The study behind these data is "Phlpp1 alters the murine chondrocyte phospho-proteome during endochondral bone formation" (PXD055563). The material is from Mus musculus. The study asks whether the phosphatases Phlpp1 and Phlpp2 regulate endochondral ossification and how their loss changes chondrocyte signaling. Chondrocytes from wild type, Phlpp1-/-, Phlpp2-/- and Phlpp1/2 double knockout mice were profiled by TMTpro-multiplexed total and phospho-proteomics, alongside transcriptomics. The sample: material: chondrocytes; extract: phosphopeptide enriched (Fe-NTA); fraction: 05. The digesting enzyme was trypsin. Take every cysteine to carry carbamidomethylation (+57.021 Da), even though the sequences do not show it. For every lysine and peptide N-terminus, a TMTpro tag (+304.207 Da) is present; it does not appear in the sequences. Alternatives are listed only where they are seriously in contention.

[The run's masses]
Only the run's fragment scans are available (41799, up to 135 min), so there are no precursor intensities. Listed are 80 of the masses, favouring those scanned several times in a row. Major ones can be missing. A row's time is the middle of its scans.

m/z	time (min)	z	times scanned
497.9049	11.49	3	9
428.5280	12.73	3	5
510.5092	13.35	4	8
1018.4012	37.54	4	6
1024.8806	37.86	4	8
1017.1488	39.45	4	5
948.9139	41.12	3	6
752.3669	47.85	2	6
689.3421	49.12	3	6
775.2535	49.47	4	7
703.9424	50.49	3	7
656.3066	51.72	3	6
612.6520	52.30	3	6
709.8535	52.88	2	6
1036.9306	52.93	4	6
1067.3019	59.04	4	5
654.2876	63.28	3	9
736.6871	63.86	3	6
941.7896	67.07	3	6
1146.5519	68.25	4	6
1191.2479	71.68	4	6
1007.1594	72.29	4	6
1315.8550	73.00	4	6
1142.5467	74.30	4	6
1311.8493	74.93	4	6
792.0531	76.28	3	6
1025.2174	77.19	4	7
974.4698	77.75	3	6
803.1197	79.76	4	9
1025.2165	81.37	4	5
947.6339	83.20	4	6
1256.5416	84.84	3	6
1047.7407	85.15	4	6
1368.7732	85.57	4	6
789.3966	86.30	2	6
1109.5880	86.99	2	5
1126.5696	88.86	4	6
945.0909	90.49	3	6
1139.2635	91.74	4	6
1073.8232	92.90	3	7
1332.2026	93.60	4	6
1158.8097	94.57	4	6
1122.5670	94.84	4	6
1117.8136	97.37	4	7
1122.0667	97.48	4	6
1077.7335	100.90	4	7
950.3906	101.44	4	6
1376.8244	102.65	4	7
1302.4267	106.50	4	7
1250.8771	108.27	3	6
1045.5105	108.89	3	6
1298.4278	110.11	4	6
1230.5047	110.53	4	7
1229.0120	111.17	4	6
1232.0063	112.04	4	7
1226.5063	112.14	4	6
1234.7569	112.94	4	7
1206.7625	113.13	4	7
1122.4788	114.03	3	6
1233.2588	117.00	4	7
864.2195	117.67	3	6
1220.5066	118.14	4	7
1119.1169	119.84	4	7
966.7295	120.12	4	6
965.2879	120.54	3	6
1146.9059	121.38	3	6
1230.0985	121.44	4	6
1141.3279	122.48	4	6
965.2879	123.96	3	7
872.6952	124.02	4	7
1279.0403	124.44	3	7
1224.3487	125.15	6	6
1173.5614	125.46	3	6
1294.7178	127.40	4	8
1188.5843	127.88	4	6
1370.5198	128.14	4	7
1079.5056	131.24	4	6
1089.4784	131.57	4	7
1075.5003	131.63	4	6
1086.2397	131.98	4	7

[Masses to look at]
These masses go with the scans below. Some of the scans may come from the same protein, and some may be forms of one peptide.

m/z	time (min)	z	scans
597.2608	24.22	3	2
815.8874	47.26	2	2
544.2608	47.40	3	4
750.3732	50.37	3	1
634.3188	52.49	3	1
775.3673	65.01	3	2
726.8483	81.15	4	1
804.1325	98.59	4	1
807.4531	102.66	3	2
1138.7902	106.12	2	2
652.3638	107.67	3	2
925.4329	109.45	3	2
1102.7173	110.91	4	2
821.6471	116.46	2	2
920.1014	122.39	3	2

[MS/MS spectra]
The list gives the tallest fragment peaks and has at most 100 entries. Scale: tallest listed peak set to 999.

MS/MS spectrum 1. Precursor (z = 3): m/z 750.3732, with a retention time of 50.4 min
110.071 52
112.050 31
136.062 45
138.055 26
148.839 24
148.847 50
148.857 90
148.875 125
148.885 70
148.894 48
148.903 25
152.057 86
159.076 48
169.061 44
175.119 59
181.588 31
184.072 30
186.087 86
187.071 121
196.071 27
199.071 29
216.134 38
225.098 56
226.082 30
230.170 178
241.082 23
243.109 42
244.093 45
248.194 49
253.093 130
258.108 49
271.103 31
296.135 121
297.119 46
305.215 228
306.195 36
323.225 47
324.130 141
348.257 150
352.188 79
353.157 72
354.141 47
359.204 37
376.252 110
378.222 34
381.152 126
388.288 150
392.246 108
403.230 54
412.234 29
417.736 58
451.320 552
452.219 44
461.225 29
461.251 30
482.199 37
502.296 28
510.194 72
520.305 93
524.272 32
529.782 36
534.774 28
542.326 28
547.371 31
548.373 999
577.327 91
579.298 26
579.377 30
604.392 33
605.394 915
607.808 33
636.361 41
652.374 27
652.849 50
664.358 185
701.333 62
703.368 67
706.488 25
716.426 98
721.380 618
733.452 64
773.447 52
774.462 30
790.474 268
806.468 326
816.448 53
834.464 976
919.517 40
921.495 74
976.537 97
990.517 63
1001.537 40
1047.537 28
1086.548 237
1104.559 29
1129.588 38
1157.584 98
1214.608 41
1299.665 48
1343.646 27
Hits:
* SQGSGLSS[+79.9663]GGAGEGQGPK - 99%
Source protein: Bifunctional glutamate/proline--tRNA ligase (Eprs1, Q8CGC7)
Peak labels: 159.076 = internal GE-CO | 169.061 = internal GE-H2O | 186.087 = internal QG | 187.071 = internal GE | 226.082 = internal GEG-H2O | 243.109 = internal GQG | 244.093 = internal GEG | 258.108 = internal AGE | 305.215 = intact tag | 392.246 = b1+ | 451.320 = y1+ | 502.296 = b2-H2O+ | 520.305 = b2+ | 548.373 = y2+ | 577.327 = b3+ | 605.394 = y3+ | 636.361 = a4+ | 664.358 = b4+ | 703.368 = b5-H2O+ | 716.426 = y4-NH3+ | 721.380 = b5+ | 733.452 = y4+ | 773.447 = y5-NH3+ | 790.474 = y5+ | 806.468 = a6+ | 816.448 = b6-H2O+ | 834.464 = b6+ | 919.517 = y6+ | 921.495 = b7+ | 976.537 = y7+ | 990.517 = b8-H3PO4+ | 1047.537 = b9-H3PO4+ | 1104.559 = b10-H3PO4+

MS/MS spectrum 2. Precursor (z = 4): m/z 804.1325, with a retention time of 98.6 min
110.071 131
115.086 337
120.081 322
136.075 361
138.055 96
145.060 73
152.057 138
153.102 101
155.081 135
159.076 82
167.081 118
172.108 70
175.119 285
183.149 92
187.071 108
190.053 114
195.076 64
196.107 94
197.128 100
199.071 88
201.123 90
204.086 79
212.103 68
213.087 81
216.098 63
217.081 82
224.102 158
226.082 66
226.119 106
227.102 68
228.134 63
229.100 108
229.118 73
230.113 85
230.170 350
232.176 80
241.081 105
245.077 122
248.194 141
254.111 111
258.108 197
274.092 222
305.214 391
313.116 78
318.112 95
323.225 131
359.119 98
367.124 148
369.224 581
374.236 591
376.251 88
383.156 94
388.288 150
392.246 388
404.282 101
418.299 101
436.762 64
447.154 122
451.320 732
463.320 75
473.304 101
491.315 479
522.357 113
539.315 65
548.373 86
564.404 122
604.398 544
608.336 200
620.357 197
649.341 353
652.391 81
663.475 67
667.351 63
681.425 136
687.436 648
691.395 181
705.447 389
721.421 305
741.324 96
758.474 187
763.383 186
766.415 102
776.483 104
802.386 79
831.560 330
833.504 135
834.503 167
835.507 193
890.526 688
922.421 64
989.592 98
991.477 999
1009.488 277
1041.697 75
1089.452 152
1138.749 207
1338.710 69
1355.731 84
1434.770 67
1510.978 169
Hits:
* SVLTAGGVSGEELDENYVPMNPNS[+79.9663]PPR - 99%
Source protein: GRB2-associated-binding protein 1 (Gab1, Q9QYY0)
Peak labels: 136.075 = Imm-Y | 175.119 = y1+ | 212.103 = internal TAG-H2O | 230.113 = internal TAG | 305.214 = intact tag | 359.119 = internal DEN | 369.224 = y3+ | 392.246 = b1+ | 463.320 = a2+ | 473.304 = b2-H2O+ | 491.315 = b2+ | 604.398 = b3+ | 649.341 = y6-H3PO4+ | 687.436 = b4-H2O+ | 705.447 = b4+ | 758.474 = b5-H2O+ | 763.383 = y7-H3PO4+ | 776.483 = b5+ | 833.504 = b6+ | 890.526 = b7+ | 989.592 = b8+ | 991.477 = y9-H3PO4+ | 1089.452 = y9+

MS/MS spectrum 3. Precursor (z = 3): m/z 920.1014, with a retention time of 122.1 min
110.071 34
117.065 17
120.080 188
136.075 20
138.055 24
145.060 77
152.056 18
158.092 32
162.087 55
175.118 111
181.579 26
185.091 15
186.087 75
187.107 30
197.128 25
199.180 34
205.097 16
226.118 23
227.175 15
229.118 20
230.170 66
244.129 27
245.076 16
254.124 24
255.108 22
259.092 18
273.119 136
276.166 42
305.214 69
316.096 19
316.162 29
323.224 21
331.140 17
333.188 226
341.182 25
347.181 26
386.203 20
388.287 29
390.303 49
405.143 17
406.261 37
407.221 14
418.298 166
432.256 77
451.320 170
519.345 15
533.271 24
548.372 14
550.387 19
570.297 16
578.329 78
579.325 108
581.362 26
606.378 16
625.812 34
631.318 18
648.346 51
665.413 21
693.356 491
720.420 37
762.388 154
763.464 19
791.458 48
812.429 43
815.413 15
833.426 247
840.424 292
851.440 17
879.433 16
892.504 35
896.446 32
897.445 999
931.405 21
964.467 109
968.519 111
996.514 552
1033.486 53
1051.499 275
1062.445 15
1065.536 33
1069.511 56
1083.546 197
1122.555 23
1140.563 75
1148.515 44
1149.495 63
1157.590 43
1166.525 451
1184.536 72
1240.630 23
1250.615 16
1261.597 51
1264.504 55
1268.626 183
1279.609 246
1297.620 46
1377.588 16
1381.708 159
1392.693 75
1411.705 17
Hits:
* LCDFGVSGQLIDSMANS[+79.9663]FVGTR - 99%
Source protein: Dual specificity mitogen-activated protein kinase kinase 1 (Map2k1, P31938) (or a close relative)
Peak labels: 117.065 = internal SG-CO | 120.080 = Imm-F | 145.060 = internal SG | 158.092 = y1-NH3+ | 175.118 = y1+ | 186.087 = internal GQ | 187.107 = internal VS | 199.180 = internal LI-CO | 205.097 = internal FG | 226.118 = internal GVS-H2O | 227.175 = internal LI | 229.118 = internal ID | 244.129 = internal GVS | 255.108 = internal SGQ-H2O | 273.119 = internal SGQ | 276.166 = y2+ | 305.214 = intact tag | 316.162 = y3-NH3+ | 333.188 = y3+ | 386.203 = internal SGQL | 390.303 = a1+ | 405.143 = internal DSMA | 418.298 = b1+ | 432.256 = y4+ | 578.329 = b2+ | 579.325 = y5+ | 648.346 = y6-H3PO4+ | 693.356 = b3+ | 762.388 = y7-H3PO4+ | 812.429 = a4+ | 833.426 = y8-H3PO4+ | 840.424 = b4+ | 879.433 = b5-H2O+ | 897.445 = b5+ | 931.405 = y8+ | 964.467 = y9-H3PO4+ | 968.519 = a6+ | 996.514 = b6+ | 1051.499 = y10-H3PO4+ | 1062.445 = y9+ | 1065.536 = b7-H2O+ | 1083.546 = b7+ | 1122.555 = b8-H2O+ | 1140.563 = b8+ | 1166.525 = y11-H3PO4+ | 1240.630 = a9+ | 1250.615 = b9-H2O+ | 1264.504 = y11+ | 1268.626 = b9+ | 1279.609 = y12-H3PO4+ | 1377.588 = y12+ | 1381.708 = b10+ | 1392.693 = y13-H3PO4+

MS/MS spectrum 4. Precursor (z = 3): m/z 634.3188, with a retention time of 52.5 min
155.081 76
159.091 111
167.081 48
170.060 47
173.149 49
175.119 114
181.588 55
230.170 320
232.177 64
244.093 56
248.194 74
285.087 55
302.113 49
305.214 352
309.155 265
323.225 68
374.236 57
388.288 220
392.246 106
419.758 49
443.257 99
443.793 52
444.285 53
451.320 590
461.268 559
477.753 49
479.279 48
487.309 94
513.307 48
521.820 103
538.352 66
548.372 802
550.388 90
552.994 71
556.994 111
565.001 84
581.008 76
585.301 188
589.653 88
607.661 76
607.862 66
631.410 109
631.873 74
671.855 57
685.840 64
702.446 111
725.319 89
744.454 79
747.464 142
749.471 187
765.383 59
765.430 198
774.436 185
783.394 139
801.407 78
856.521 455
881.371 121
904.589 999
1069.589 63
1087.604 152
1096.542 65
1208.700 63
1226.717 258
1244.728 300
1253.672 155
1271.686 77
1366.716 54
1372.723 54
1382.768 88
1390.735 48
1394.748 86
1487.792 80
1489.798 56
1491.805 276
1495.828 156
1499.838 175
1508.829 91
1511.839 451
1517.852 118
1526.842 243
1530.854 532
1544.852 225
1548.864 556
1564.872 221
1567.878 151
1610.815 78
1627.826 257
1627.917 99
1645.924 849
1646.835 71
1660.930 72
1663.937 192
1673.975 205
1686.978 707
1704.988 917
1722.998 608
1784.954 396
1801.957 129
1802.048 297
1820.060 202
Hits:
* SS[+79.9663]PSSS[+79.9663]PSLRK - 90%
Source protein: Protein Aster-A (Gramd1a, Q8VEF1)
Peak labels: 305.214 = intact tag | 392.246 = b1+ | 443.793 = y5-H2O++ | 444.285 = y5-NH3++ | 451.320 = y1+ | 461.268 = b2-H3PO4+ | 487.309 = y6-H3PO4++ | 671.855 = y9++ | 725.319 = b4-H2O+ | 904.589 = y5+ | 1244.728 = y9-H3PO4+

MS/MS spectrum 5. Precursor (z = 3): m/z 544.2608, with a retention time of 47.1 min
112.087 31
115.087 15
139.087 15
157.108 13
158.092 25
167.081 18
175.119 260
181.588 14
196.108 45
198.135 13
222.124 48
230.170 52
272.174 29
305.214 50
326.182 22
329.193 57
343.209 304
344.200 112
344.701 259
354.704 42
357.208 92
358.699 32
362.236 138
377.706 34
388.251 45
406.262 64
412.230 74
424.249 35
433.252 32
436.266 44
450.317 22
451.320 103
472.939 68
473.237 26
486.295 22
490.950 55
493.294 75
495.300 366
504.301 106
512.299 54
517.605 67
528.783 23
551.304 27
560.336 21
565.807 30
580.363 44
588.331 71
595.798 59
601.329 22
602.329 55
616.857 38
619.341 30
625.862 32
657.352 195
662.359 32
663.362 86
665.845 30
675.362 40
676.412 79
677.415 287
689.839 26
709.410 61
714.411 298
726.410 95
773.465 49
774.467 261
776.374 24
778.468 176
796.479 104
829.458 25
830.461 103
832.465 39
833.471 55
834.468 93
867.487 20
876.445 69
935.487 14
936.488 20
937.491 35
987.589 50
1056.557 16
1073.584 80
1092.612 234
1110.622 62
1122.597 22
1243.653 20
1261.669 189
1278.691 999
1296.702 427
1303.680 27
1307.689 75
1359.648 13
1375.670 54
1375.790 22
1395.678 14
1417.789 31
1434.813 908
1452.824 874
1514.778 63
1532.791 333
Hits:
* GPES[+79.9663]PLRS[+79.9663]PAR - 90%
Source protein: Junction-mediating and -regulatory protein (Jmy, Q9QXM1)
Peak labels: 112.087 = Imm-R-NH3 | 157.108 = y1-H2O+ | 158.092 = y1-NH3+ | 175.119 = y1+ | 305.214 = intact tag | 326.182 = y3-NH3+ | 343.209 = y3+ | 362.236 = b1+ | 412.230 = y4-H3PO4+ | 473.237 = y8-H3PO4++ | 512.299 = b7-H3PO4++ | 560.336 = a3+ | 588.331 = b3+ | 595.798 = b8-H3PO4++ | 657.352 = b4-H3PO4+ | 778.468 = y7-H3PO4+ | 867.487 = b6-H3PO4+ | 876.445 = y7+

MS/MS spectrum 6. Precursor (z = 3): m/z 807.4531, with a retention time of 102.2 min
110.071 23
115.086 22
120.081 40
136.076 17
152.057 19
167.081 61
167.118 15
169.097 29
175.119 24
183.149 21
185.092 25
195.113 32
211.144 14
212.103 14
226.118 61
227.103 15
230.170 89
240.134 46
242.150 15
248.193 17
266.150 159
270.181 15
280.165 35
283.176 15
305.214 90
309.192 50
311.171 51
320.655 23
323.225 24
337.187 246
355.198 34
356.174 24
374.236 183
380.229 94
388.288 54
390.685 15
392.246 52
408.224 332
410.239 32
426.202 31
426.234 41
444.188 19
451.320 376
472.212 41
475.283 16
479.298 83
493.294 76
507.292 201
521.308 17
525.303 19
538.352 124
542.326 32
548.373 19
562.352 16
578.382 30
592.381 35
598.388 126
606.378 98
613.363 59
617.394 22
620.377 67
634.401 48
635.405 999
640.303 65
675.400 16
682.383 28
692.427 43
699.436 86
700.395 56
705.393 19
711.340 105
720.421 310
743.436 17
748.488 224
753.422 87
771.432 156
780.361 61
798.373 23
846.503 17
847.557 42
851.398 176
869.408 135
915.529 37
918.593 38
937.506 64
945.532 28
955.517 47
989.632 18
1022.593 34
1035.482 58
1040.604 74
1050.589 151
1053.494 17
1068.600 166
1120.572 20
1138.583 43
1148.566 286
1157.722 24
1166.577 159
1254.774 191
Hits:
* S[+79.9663]PAASAPSLPPAAAVLPSK - 99%
Source protein: Reticulon-4 (Rtn4, Q99P72)
Peak labels: 167.081 = internal PS-H2O | 167.118 = internal PP-CO | 169.097 = internal PA | 183.149 = internal LP-CO | 185.092 = internal PS | 195.113 = internal PP | 211.144 = internal LP | 240.134 = internal PAA | 242.150 = internal AAV | 266.150 = internal PPA | 305.214 = intact tag | 311.171 = internal PAAA | 337.187 = internal PPAA | 408.224 = internal PPAAA | 410.239 = internal PAAAV | 451.320 = y1+ | 472.212 = b1+ | 507.292 = internal PPAAAV | 538.352 = y2+ | 542.326 = b3-H3PO4+ | 613.363 = b4-H3PO4+ | 617.394 = y3-H2O+ | 635.405 = y3+ | 640.303 = b3+ | 700.395 = b5-H3PO4+ | 711.340 = b4+ | 748.488 = y4+ | 771.432 = b6-H3PO4+ | 780.361 = b5-H2O+ | 798.373 = b5+ | 846.503 = y15-H2O++ | 847.557 = y5+ | 851.398 = b6-H2O+ | 869.408 = b6+ | 918.593 = y6+ | 955.517 = b8-H3PO4+ | 989.632 = y7+ | 1035.482 = b8-H2O+ | 1053.494 = b8+ | 1068.600 = b9-H3PO4+ | 1138.583 = a9+ | 1148.566 = b9-H2O+ | 1157.722 = y9+ | 1166.577 = b9+ | 1254.774 = y10+

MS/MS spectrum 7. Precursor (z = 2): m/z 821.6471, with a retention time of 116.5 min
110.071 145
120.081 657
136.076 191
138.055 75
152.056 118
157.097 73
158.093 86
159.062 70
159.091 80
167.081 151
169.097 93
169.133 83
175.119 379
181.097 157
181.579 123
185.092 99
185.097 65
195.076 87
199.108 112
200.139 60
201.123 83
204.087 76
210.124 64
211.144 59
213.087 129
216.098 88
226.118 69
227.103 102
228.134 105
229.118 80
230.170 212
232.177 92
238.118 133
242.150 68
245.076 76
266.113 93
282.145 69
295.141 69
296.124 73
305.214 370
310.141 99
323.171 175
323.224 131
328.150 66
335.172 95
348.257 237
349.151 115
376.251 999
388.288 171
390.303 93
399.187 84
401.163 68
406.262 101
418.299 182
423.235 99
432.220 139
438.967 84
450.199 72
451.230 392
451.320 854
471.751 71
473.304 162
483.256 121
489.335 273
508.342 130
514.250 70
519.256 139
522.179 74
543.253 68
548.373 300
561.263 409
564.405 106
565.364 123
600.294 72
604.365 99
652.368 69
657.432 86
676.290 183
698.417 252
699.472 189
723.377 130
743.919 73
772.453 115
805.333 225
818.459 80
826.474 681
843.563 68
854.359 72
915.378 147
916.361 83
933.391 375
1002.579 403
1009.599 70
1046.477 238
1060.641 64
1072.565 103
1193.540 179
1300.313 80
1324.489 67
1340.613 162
Hits: no confident match

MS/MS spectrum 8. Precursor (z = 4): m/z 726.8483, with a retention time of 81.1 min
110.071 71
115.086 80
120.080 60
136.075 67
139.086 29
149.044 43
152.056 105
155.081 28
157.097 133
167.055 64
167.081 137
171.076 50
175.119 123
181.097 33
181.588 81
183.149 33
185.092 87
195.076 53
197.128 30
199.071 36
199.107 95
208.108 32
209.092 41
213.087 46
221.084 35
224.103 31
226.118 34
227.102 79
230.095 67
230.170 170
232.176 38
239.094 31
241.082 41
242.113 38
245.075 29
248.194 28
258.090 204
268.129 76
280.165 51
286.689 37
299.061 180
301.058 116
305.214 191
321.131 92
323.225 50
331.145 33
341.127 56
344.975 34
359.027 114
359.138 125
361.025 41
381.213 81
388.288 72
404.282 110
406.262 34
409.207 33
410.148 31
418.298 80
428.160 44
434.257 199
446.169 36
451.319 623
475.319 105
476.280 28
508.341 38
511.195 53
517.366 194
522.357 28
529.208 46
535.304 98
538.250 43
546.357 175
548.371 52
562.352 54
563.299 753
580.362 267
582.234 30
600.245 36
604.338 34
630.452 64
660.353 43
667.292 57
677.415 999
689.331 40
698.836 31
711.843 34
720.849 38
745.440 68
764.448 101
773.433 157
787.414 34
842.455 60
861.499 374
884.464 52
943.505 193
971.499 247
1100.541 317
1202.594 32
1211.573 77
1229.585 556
Hits:
* EEPLS[+79.9663]EEEPCTSTAVPSPEK - 98%
Source protein: Nucleolar protein 58 (Nop58, Q6DFW4)
Peak labels: 157.097 = internal PS-CO | 167.081 = internal PS-H2O | 185.092 = internal PS | 197.128 = internal VP | 199.107 = internal EP-CO | 209.092 = internal EP-H2O | 227.102 = internal EP | 230.095 = internal PC-CO | 258.090 = internal PC | 305.214 = intact tag | 341.127 = internal PCT-H2O | 359.138 = internal PCT | 381.213 = internal VPSP | 406.262 = a1+ | 434.257 = b1+ | 446.169 = internal PCTS | 451.319 = y1+ | 535.304 = a2+ | 562.352 = y2-H2O+ | 563.299 = b2+ | 580.362 = y2+ | 660.353 = b3+ | 677.415 = y3+ | 745.440 = a4+ | 764.448 = y4+ | 773.433 = b4+ | 842.455 = b5-H3PO4+ | 861.499 = y5+ | 971.499 = b6-H3PO4+ | 1100.541 = b7-H3PO4+ | 1229.585 = b8-H3PO4+

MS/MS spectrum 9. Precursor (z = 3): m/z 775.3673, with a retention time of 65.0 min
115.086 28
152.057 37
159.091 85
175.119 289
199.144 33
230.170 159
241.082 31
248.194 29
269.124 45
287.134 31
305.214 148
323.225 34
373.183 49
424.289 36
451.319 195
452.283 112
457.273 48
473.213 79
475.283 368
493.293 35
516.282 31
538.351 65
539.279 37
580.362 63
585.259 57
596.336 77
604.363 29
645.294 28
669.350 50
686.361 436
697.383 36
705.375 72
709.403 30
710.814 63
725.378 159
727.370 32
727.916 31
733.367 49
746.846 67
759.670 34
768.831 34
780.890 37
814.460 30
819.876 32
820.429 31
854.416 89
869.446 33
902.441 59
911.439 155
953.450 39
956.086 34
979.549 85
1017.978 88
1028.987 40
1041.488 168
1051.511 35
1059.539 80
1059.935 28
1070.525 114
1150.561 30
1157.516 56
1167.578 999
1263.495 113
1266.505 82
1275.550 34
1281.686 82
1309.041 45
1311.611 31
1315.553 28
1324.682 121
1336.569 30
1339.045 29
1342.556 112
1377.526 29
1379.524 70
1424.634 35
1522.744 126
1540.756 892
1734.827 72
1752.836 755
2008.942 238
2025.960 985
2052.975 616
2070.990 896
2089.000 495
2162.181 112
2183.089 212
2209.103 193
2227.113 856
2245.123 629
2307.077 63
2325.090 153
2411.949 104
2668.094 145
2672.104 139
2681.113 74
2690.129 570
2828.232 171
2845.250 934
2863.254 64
Hits:
* TSPDS[+79.9663]ERPPASEPVWER - 90%
Source protein: WASH complex subunit 2 (Washc2, Q6PGL7)
Peak labels: 159.091 = Imm-W | 175.119 = y1+ | 287.134 = y2-NH3+ | 305.214 = intact tag | 473.213 = y3-NH3+ | 475.283 = b2-H2O+ | 493.293 = b2+ | 686.361 = y5+ | 705.375 = b4+ | 819.876 = b12++ | 902.441 = y7+ | 1059.539 = b7-H3PO4+ | 1070.525 = y9+ | 1150.561 = y10-NH3+ | 1157.516 = b7+ | 1167.578 = y10+ | 1324.682 = b10-H3PO4+ | 1540.756 = b12-H3PO4+

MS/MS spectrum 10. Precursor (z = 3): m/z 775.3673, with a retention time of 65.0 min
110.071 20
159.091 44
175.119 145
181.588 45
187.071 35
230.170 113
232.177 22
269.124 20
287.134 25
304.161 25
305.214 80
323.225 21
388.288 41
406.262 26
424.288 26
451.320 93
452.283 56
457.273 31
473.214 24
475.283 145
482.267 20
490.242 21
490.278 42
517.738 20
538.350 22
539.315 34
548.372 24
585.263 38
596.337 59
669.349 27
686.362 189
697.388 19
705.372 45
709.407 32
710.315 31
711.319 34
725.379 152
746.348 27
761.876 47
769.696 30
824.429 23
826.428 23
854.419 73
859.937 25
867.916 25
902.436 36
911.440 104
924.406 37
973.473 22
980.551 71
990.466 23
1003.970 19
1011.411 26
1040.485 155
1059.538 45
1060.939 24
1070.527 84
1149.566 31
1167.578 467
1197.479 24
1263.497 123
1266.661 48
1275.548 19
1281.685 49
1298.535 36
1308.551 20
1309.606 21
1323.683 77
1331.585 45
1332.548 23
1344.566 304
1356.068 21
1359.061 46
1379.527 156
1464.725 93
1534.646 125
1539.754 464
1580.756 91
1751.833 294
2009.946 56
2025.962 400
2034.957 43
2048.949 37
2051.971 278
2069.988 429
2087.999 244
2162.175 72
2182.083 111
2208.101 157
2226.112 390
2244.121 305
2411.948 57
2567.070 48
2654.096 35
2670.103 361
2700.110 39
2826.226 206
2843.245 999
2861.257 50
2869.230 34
Same precursor as scan 9 and at about the same time. Shared peaks include that scan's b4+, y1+, y5+, y7+, y9+ and y10+.
Hits:
* TSPDS[+79.9663]ERPPASEPVWER - 60%
* TS[+79.9663]PDSERPPASEPVWER - 35%
Source protein: WASH complex subunit 2 (Washc2, Q6PGL7)
Peak labels (best match): 159.091 = Imm-W | 175.119 = y1+ | 287.134 = y2-NH3+ | 304.161 = y2+ | 305.214 = intact tag | 406.262 = b1+ | 473.214 = y3-NH3+ | 475.283 = b2-H2O+ | 490.242 = y3+ | 686.362 = y5+ | 705.372 = b4+ | 746.348 = b11-H2O++ | 769.696 = precursor-NH3+++ | 902.436 = y7+ | 973.473 = y8+ | 1059.538 = b7-H3PO4+ | 1070.527 = y9+ | 1149.566 = y10-H2O+ | 1167.578 = y10+ | 1323.683 = y11+

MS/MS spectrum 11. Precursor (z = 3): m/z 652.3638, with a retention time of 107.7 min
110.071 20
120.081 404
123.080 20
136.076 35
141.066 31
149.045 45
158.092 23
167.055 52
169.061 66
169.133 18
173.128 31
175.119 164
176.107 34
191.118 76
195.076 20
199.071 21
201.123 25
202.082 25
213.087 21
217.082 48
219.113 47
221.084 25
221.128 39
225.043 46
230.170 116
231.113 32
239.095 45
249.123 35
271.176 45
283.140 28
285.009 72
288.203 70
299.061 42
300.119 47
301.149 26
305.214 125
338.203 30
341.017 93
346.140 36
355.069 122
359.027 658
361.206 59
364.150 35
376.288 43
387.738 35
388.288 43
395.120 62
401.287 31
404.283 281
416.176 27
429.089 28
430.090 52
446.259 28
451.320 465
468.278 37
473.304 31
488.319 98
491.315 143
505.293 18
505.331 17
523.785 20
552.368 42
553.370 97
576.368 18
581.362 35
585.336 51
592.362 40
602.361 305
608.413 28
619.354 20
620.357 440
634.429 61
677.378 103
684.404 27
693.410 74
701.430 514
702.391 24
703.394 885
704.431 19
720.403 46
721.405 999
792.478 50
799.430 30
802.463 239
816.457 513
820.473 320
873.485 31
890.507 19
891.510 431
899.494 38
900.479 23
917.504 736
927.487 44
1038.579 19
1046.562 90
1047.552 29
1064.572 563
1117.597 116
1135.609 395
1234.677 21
Hits:
* VSETVAFTDVNSILR - 99%
Source protein: Bifunctional glutamate/proline--tRNA ligase (Eprs1, Q8CGC7)
Peak labels: 120.081 = Imm-F | 158.092 = y1-NH3+ | 173.128 = internal TV-CO | 175.119 = y1+ | 191.118 = internal AF-CO | 199.071 = internal SE-H2O | 201.123 = internal TV | 202.082 = internal NS | 217.082 = internal SE | 219.113 = internal AF | 221.128 = internal FT-CO | 231.113 = internal FT-H2O | 249.123 = internal FT | 271.176 = y2-NH3+ | 283.140 = internal VNS-H2O | 288.203 = y2+ | 301.149 = internal VNS | 305.214 = intact tag | 346.140 = internal FTD-H2O | 364.150 = internal FTD | 376.288 = a1+ | 401.287 = y3+ | 404.283 = b1+ | 416.176 = internal DVNS | 473.304 = b2-H2O+ | 488.319 = y4+ | 491.315 = b2+ | 523.785 = y9-H2O++ | 585.336 = y5-NH3+ | 592.362 = a3+ | 602.361 = y5+ | 620.357 = b3+ | 684.404 = y6-NH3+ | 693.410 = a4+ | 701.430 = y6+ | 703.394 = b4-H2O+ | 721.405 = b4+ | 792.478 = a5+ | 799.430 = y7-NH3+ | 802.463 = b5-H2O+ | 816.457 = y7+ | 820.473 = b5+ | 891.510 = b6+ | 899.494 = y8-H2O+ | 900.479 = y8-NH3+ | 917.504 = y8+ | 1038.579 = b7+ | 1046.562 = y9-H2O+ | 1047.552 = y9-NH3+ | 1064.572 = y9+ | 1117.597 = y10-H2O+ | 1135.609 = y10+ | 1234.677 = y11+

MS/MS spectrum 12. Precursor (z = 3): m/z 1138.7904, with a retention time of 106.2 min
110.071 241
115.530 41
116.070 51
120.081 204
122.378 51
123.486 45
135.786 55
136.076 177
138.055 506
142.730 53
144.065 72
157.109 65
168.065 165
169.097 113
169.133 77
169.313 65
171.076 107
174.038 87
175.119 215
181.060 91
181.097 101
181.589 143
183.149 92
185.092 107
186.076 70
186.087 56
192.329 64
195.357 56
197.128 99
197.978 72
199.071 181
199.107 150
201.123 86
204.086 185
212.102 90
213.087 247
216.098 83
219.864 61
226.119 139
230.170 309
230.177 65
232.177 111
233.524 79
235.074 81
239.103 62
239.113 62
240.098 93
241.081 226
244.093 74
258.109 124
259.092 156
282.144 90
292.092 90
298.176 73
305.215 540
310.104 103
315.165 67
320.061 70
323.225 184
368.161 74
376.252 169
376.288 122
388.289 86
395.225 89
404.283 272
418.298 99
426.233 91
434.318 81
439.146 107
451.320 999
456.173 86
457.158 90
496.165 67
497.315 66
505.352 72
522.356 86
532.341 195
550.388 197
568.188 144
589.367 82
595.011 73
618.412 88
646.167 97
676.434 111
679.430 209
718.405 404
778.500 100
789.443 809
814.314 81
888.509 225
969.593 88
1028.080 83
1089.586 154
Hits: no peptide assigned

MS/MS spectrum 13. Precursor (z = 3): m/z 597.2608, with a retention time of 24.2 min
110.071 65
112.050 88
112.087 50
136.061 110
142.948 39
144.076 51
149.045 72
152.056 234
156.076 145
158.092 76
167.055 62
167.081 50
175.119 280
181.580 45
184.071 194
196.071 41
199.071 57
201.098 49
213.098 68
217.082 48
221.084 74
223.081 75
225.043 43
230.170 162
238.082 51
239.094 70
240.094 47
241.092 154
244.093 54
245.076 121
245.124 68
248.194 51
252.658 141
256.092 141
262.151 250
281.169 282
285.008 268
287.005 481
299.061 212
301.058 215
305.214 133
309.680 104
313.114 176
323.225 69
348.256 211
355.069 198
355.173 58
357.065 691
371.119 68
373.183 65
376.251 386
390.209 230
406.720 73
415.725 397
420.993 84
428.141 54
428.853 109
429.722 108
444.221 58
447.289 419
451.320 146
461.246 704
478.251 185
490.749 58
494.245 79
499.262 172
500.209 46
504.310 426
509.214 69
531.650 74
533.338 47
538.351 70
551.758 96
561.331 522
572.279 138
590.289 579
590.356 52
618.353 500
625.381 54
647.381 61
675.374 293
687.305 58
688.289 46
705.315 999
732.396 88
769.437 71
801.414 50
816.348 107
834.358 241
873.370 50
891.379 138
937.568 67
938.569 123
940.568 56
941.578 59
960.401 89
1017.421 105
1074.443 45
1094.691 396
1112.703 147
Hits:
* AAGGGGGS[+79.9663]GEDEAQSR - 99%
Source protein: Golgi phosphoprotein 3 (Golph3, Q9CRA5)
Peak labels: 112.087 = Imm-R-NH3 | 158.092 = y1-NH3+ | 175.119 = y1+ | 217.082 = internal ED-CO | 245.076 = internal ED | 245.124 = y2-NH3+ | 262.151 = y2+ | 305.214 = intact tag | 348.256 = a1+ | 373.183 = y3-NH3+ | 376.251 = b1+ | 390.209 = y3+ | 444.221 = y4-NH3+ | 447.289 = b2+ | 461.246 = y4+ | 504.310 = b3+ | 509.214 = y10-H3PO4++ | 533.338 = a4+ | 561.331 = b4+ | 572.279 = y5-H2O+ | 590.289 = y5+ | 590.356 = a5+ | 618.353 = b5+ | 647.381 = a6+ | 675.374 = b6+ | 687.305 = y6-H2O+ | 688.289 = y6-NH3+ | 705.315 = y6+ | 732.396 = b7+ | 801.414 = b8-H3PO4+ | 816.348 = y7-H2O+ | 834.358 = y7+ | 873.370 = y8-H2O+ | 891.379 = y8+ | 960.401 = y9-H3PO4+ | 1017.421 = y10-H3PO4+ | 1074.443 = y11-H3PO4+

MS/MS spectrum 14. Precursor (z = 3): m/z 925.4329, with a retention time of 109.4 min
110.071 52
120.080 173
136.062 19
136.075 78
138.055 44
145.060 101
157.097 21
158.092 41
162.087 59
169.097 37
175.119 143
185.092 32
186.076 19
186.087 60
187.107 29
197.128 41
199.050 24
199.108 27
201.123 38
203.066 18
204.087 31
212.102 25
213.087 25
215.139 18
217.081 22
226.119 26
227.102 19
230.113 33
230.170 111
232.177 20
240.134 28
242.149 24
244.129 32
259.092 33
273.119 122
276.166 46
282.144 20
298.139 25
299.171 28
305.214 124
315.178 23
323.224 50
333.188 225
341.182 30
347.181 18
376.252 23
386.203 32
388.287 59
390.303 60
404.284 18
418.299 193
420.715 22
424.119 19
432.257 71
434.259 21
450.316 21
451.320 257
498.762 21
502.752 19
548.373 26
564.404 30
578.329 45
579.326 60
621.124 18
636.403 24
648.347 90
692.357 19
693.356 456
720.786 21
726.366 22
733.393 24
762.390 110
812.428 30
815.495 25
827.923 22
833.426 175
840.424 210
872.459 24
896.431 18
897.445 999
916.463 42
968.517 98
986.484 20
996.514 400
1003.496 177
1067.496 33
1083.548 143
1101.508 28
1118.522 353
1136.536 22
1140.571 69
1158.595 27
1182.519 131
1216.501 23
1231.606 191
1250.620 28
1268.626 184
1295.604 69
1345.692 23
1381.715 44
Relative to scan 3, the neutral mass is about 15.99 Da heavier. Shared peaks include scan 3's b8+, b9+, b10+, y1+, y2+, y3+, y4+ and y5+.
Hits:
* LCDFGVSGQLIDSM[+15.9949]ANS[+79.9663]FVGTR - 99%
Source protein: Dual specificity mitogen-activated protein kinase kinase 1 (Map2k1, P31938) (or a close relative)
Peak labels: 120.080 = Imm-F | 145.060 = internal SG | 157.097 = internal GV | 158.092 = y1-NH3+ | 169.097 = internal VS-H2O | 175.119 = y1+ | 186.087 = internal GQ | 187.107 = internal VS | 203.066 = internal DS | 226.119 = internal GVS-H2O | 242.149 = internal QL | 244.129 = internal GVS | 273.119 = internal SGQ | 276.166 = y2+ | 299.171 = internal GQL | 305.214 = intact tag | 315.178 = y3-H2O+ | 333.188 = y3+ | 386.203 = internal SGQL | 390.303 = a1+ | 418.299 = b1+ | 432.257 = y4+ | 578.329 = b2+ | 579.326 = y5+ | 648.347 = y6-H3PO4+ | 693.356 = b3+ | 762.390 = y7-H3PO4+ | 812.428 = a4+ | 833.426 = y8-H3PO4+ | 840.424 = b4+ | 897.445 = b5+ | 968.517 = a6+ | 996.514 = b6+ | 1067.496 = y10-H3PO4+ | 1083.548 = b7+ | 1140.571 = b8+ | 1182.519 = y11-H3PO4+ | 1216.501 = y11-CH4SO+ | 1250.620 = b9-H2O+ | 1268.626 = b9+ | 1295.604 = y12-H3PO4+ | 1381.715 = b10+

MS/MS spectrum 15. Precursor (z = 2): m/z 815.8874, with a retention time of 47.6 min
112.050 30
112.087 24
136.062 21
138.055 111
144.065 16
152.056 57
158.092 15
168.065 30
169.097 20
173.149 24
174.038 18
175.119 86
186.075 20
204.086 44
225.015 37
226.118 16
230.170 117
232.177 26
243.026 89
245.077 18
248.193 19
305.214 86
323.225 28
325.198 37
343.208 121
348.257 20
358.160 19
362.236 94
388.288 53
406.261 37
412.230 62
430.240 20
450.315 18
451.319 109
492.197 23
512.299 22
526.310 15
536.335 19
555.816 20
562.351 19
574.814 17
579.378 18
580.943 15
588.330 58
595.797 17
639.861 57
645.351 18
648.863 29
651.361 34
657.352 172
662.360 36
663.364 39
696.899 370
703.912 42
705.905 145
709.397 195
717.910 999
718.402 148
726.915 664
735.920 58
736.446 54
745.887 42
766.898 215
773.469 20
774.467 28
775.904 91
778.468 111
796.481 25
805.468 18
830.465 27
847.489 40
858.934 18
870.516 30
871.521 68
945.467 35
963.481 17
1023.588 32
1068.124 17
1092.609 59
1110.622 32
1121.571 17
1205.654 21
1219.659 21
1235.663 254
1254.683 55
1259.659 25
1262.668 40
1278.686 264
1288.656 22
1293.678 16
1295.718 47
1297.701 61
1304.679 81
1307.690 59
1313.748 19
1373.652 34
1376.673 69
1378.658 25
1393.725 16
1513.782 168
The same neutral mass as scan 5, in a different charge state and at about the same time. Recurring here: scan 5's b1+, b3+, y1+ and y3+.
Hits:
* GPES[+79.9663]PLRS[+79.9663]PAR - 99%
Source protein: Junction-mediating and -regulatory protein (Jmy, Q9QXM1)
Peak labels: 112.087 = Imm-R-NH3 | 158.092 = y1-NH3+ | 175.119 = y1+ | 305.214 = intact tag | 325.198 = y3-H2O+ | 343.208 = y3+ | 362.236 = b1+ | 412.230 = y4-H3PO4+ | 492.197 = y4-H2O+ | 512.299 = b7-H3PO4++ | 588.330 = b3+ | 595.797 = b8-H3PO4++ | 657.352 = b4-H3PO4+ | 766.898 = precursor-H3PO4++ | 778.468 = y7-H3PO4+ | 945.467 = y8-H3PO4+ | 1023.588 = b7-H3PO4+ | 1121.571 = b7+

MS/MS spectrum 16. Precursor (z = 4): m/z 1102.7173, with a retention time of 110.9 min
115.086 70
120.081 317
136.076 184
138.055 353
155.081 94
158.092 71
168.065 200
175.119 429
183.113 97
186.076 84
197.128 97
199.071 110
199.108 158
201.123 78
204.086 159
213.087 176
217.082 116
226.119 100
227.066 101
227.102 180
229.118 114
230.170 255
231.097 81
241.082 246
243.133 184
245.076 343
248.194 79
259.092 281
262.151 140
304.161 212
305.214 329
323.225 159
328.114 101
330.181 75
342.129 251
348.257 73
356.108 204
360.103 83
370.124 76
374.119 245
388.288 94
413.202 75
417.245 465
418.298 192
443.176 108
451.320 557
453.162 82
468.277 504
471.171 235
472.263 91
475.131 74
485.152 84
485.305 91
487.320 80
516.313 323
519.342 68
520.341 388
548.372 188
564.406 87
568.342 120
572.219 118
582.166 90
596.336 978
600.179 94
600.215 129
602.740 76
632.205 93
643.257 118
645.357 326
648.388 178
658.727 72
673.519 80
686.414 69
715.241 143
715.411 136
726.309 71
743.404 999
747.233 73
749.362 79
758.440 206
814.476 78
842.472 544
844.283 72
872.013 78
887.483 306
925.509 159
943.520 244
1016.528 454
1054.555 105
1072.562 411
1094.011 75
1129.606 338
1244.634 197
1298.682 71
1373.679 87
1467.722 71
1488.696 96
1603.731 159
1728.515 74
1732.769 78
Hits:
* YQFVTEPEDEEDEEDEEEEEDDEDLEELEVLER - 99%
Source protein: Reticulon-4 (Rtn4, Q99P72)
Peak labels: 120.081 = Imm-F | 136.076 = Imm-Y | 158.092 = y1-NH3+ | 175.119 = y1+ | 183.113 = internal VT-H2O | 199.108 = internal EP-CO | 201.123 = internal VT | 213.087 = internal TE-H2O | 217.082 = internal ED-CO | 227.066 = internal ED-H2O | 227.102 = internal EP | 229.118 = internal DL | 231.097 = internal TE | 241.082 = internal EE-H2O | 243.133 = internal LE | 245.076 = internal ED | 259.092 = internal EE | 304.161 = y2+ | 305.214 = intact tag | 342.129 = internal PED | 356.108 = internal EDE-H2O | 360.103 = internal EDD | 374.119 = internal EDE | 417.245 = y3+ | 468.277 = b1+ | 471.171 = internal EPED | 475.131 = internal DDED | 516.313 = y4+ | 568.342 = a2+ | 596.336 = b2+ | 600.215 = internal PEDEE | 645.357 = y5+ | 715.241 = internal PEDEED | 715.411 = a3+ | 743.404 = b3+ | 758.440 = y6+ | 814.476 = a4+ | 842.472 = b4+ | 887.483 = y7+ | 925.509 = b5-H2O+ | 943.520 = b5+ | 1016.528 = y8+ | 1054.555 = b6-H2O+ | 1072.562 = b6+ | 1129.606 = y9+ | 1244.634 = y10+ | 1373.679 = y11+ | 1488.696 = y12+ | 1603.731 = y13+ | 1732.769 = y14+

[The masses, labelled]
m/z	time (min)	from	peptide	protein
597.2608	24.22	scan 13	AAGGGGGS[+79.9663]GEDEAQSR	Golph3
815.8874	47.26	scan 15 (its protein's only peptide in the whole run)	GPES[+79.9663]PLRS[+79.9663]PAR	Jmy (rests on one peptide)
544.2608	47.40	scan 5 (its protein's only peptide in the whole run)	GPES[+79.9663]PLRS[+79.9663]PAR	Jmy (rests on one peptide)
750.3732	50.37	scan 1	SQGSGLSS[+79.9663]GGAGEGQGPK	Eprs1
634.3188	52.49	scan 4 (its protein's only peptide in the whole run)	SS[+79.9663]PSSS[+79.9663]PSLRK	Gramd1a (rests on one peptide)
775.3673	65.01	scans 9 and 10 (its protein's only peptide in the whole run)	TSPDS[+79.9663]ERPPASEPVWER	Washc2 (rests on one peptide)
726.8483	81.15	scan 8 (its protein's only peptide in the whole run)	EEPLS[+79.9663]EEEPCTSTAVPSPEK	Nop58 (rests on one peptide)
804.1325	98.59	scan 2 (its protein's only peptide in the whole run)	SVLTAGGVSGEELDENYVPMNPNS[+79.9663]PPR	Gab1 (rests on one peptide)
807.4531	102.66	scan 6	S[+79.9663]PAASAPSLPPAAAVLPSK	Rtn4
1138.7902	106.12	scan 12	no label	-
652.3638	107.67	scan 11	VSETVAFTDVNSILR	Eprs1
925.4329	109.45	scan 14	LCDFGVSGQLIDSM[+15.9949]ANS[+79.9663]FVGTR	Map2k1 (or a close relative)
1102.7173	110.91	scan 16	YQFVTEPEDEEDEEDEEEEEDDEDLEELEVLER	Rtn4
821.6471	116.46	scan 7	no label	-
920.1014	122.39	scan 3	LCDFGVSGQLIDSMANS[+79.9663]FVGTR	Map2k1 (or a close relative)

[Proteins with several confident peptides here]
- Scans 1 and 11: 2 peptides of Bifunctional glutamate/proline--tRNA ligase (Eprs1, Q8CGC7). These scans cover residues 42-56 and 992-1009 of its 1512 residues.
- Scans 6 and 16: 2 peptides of Reticulon-4 (Rtn4, Q99P72). These scans cover residues 26-58 and 109-127 of its 1162 residues.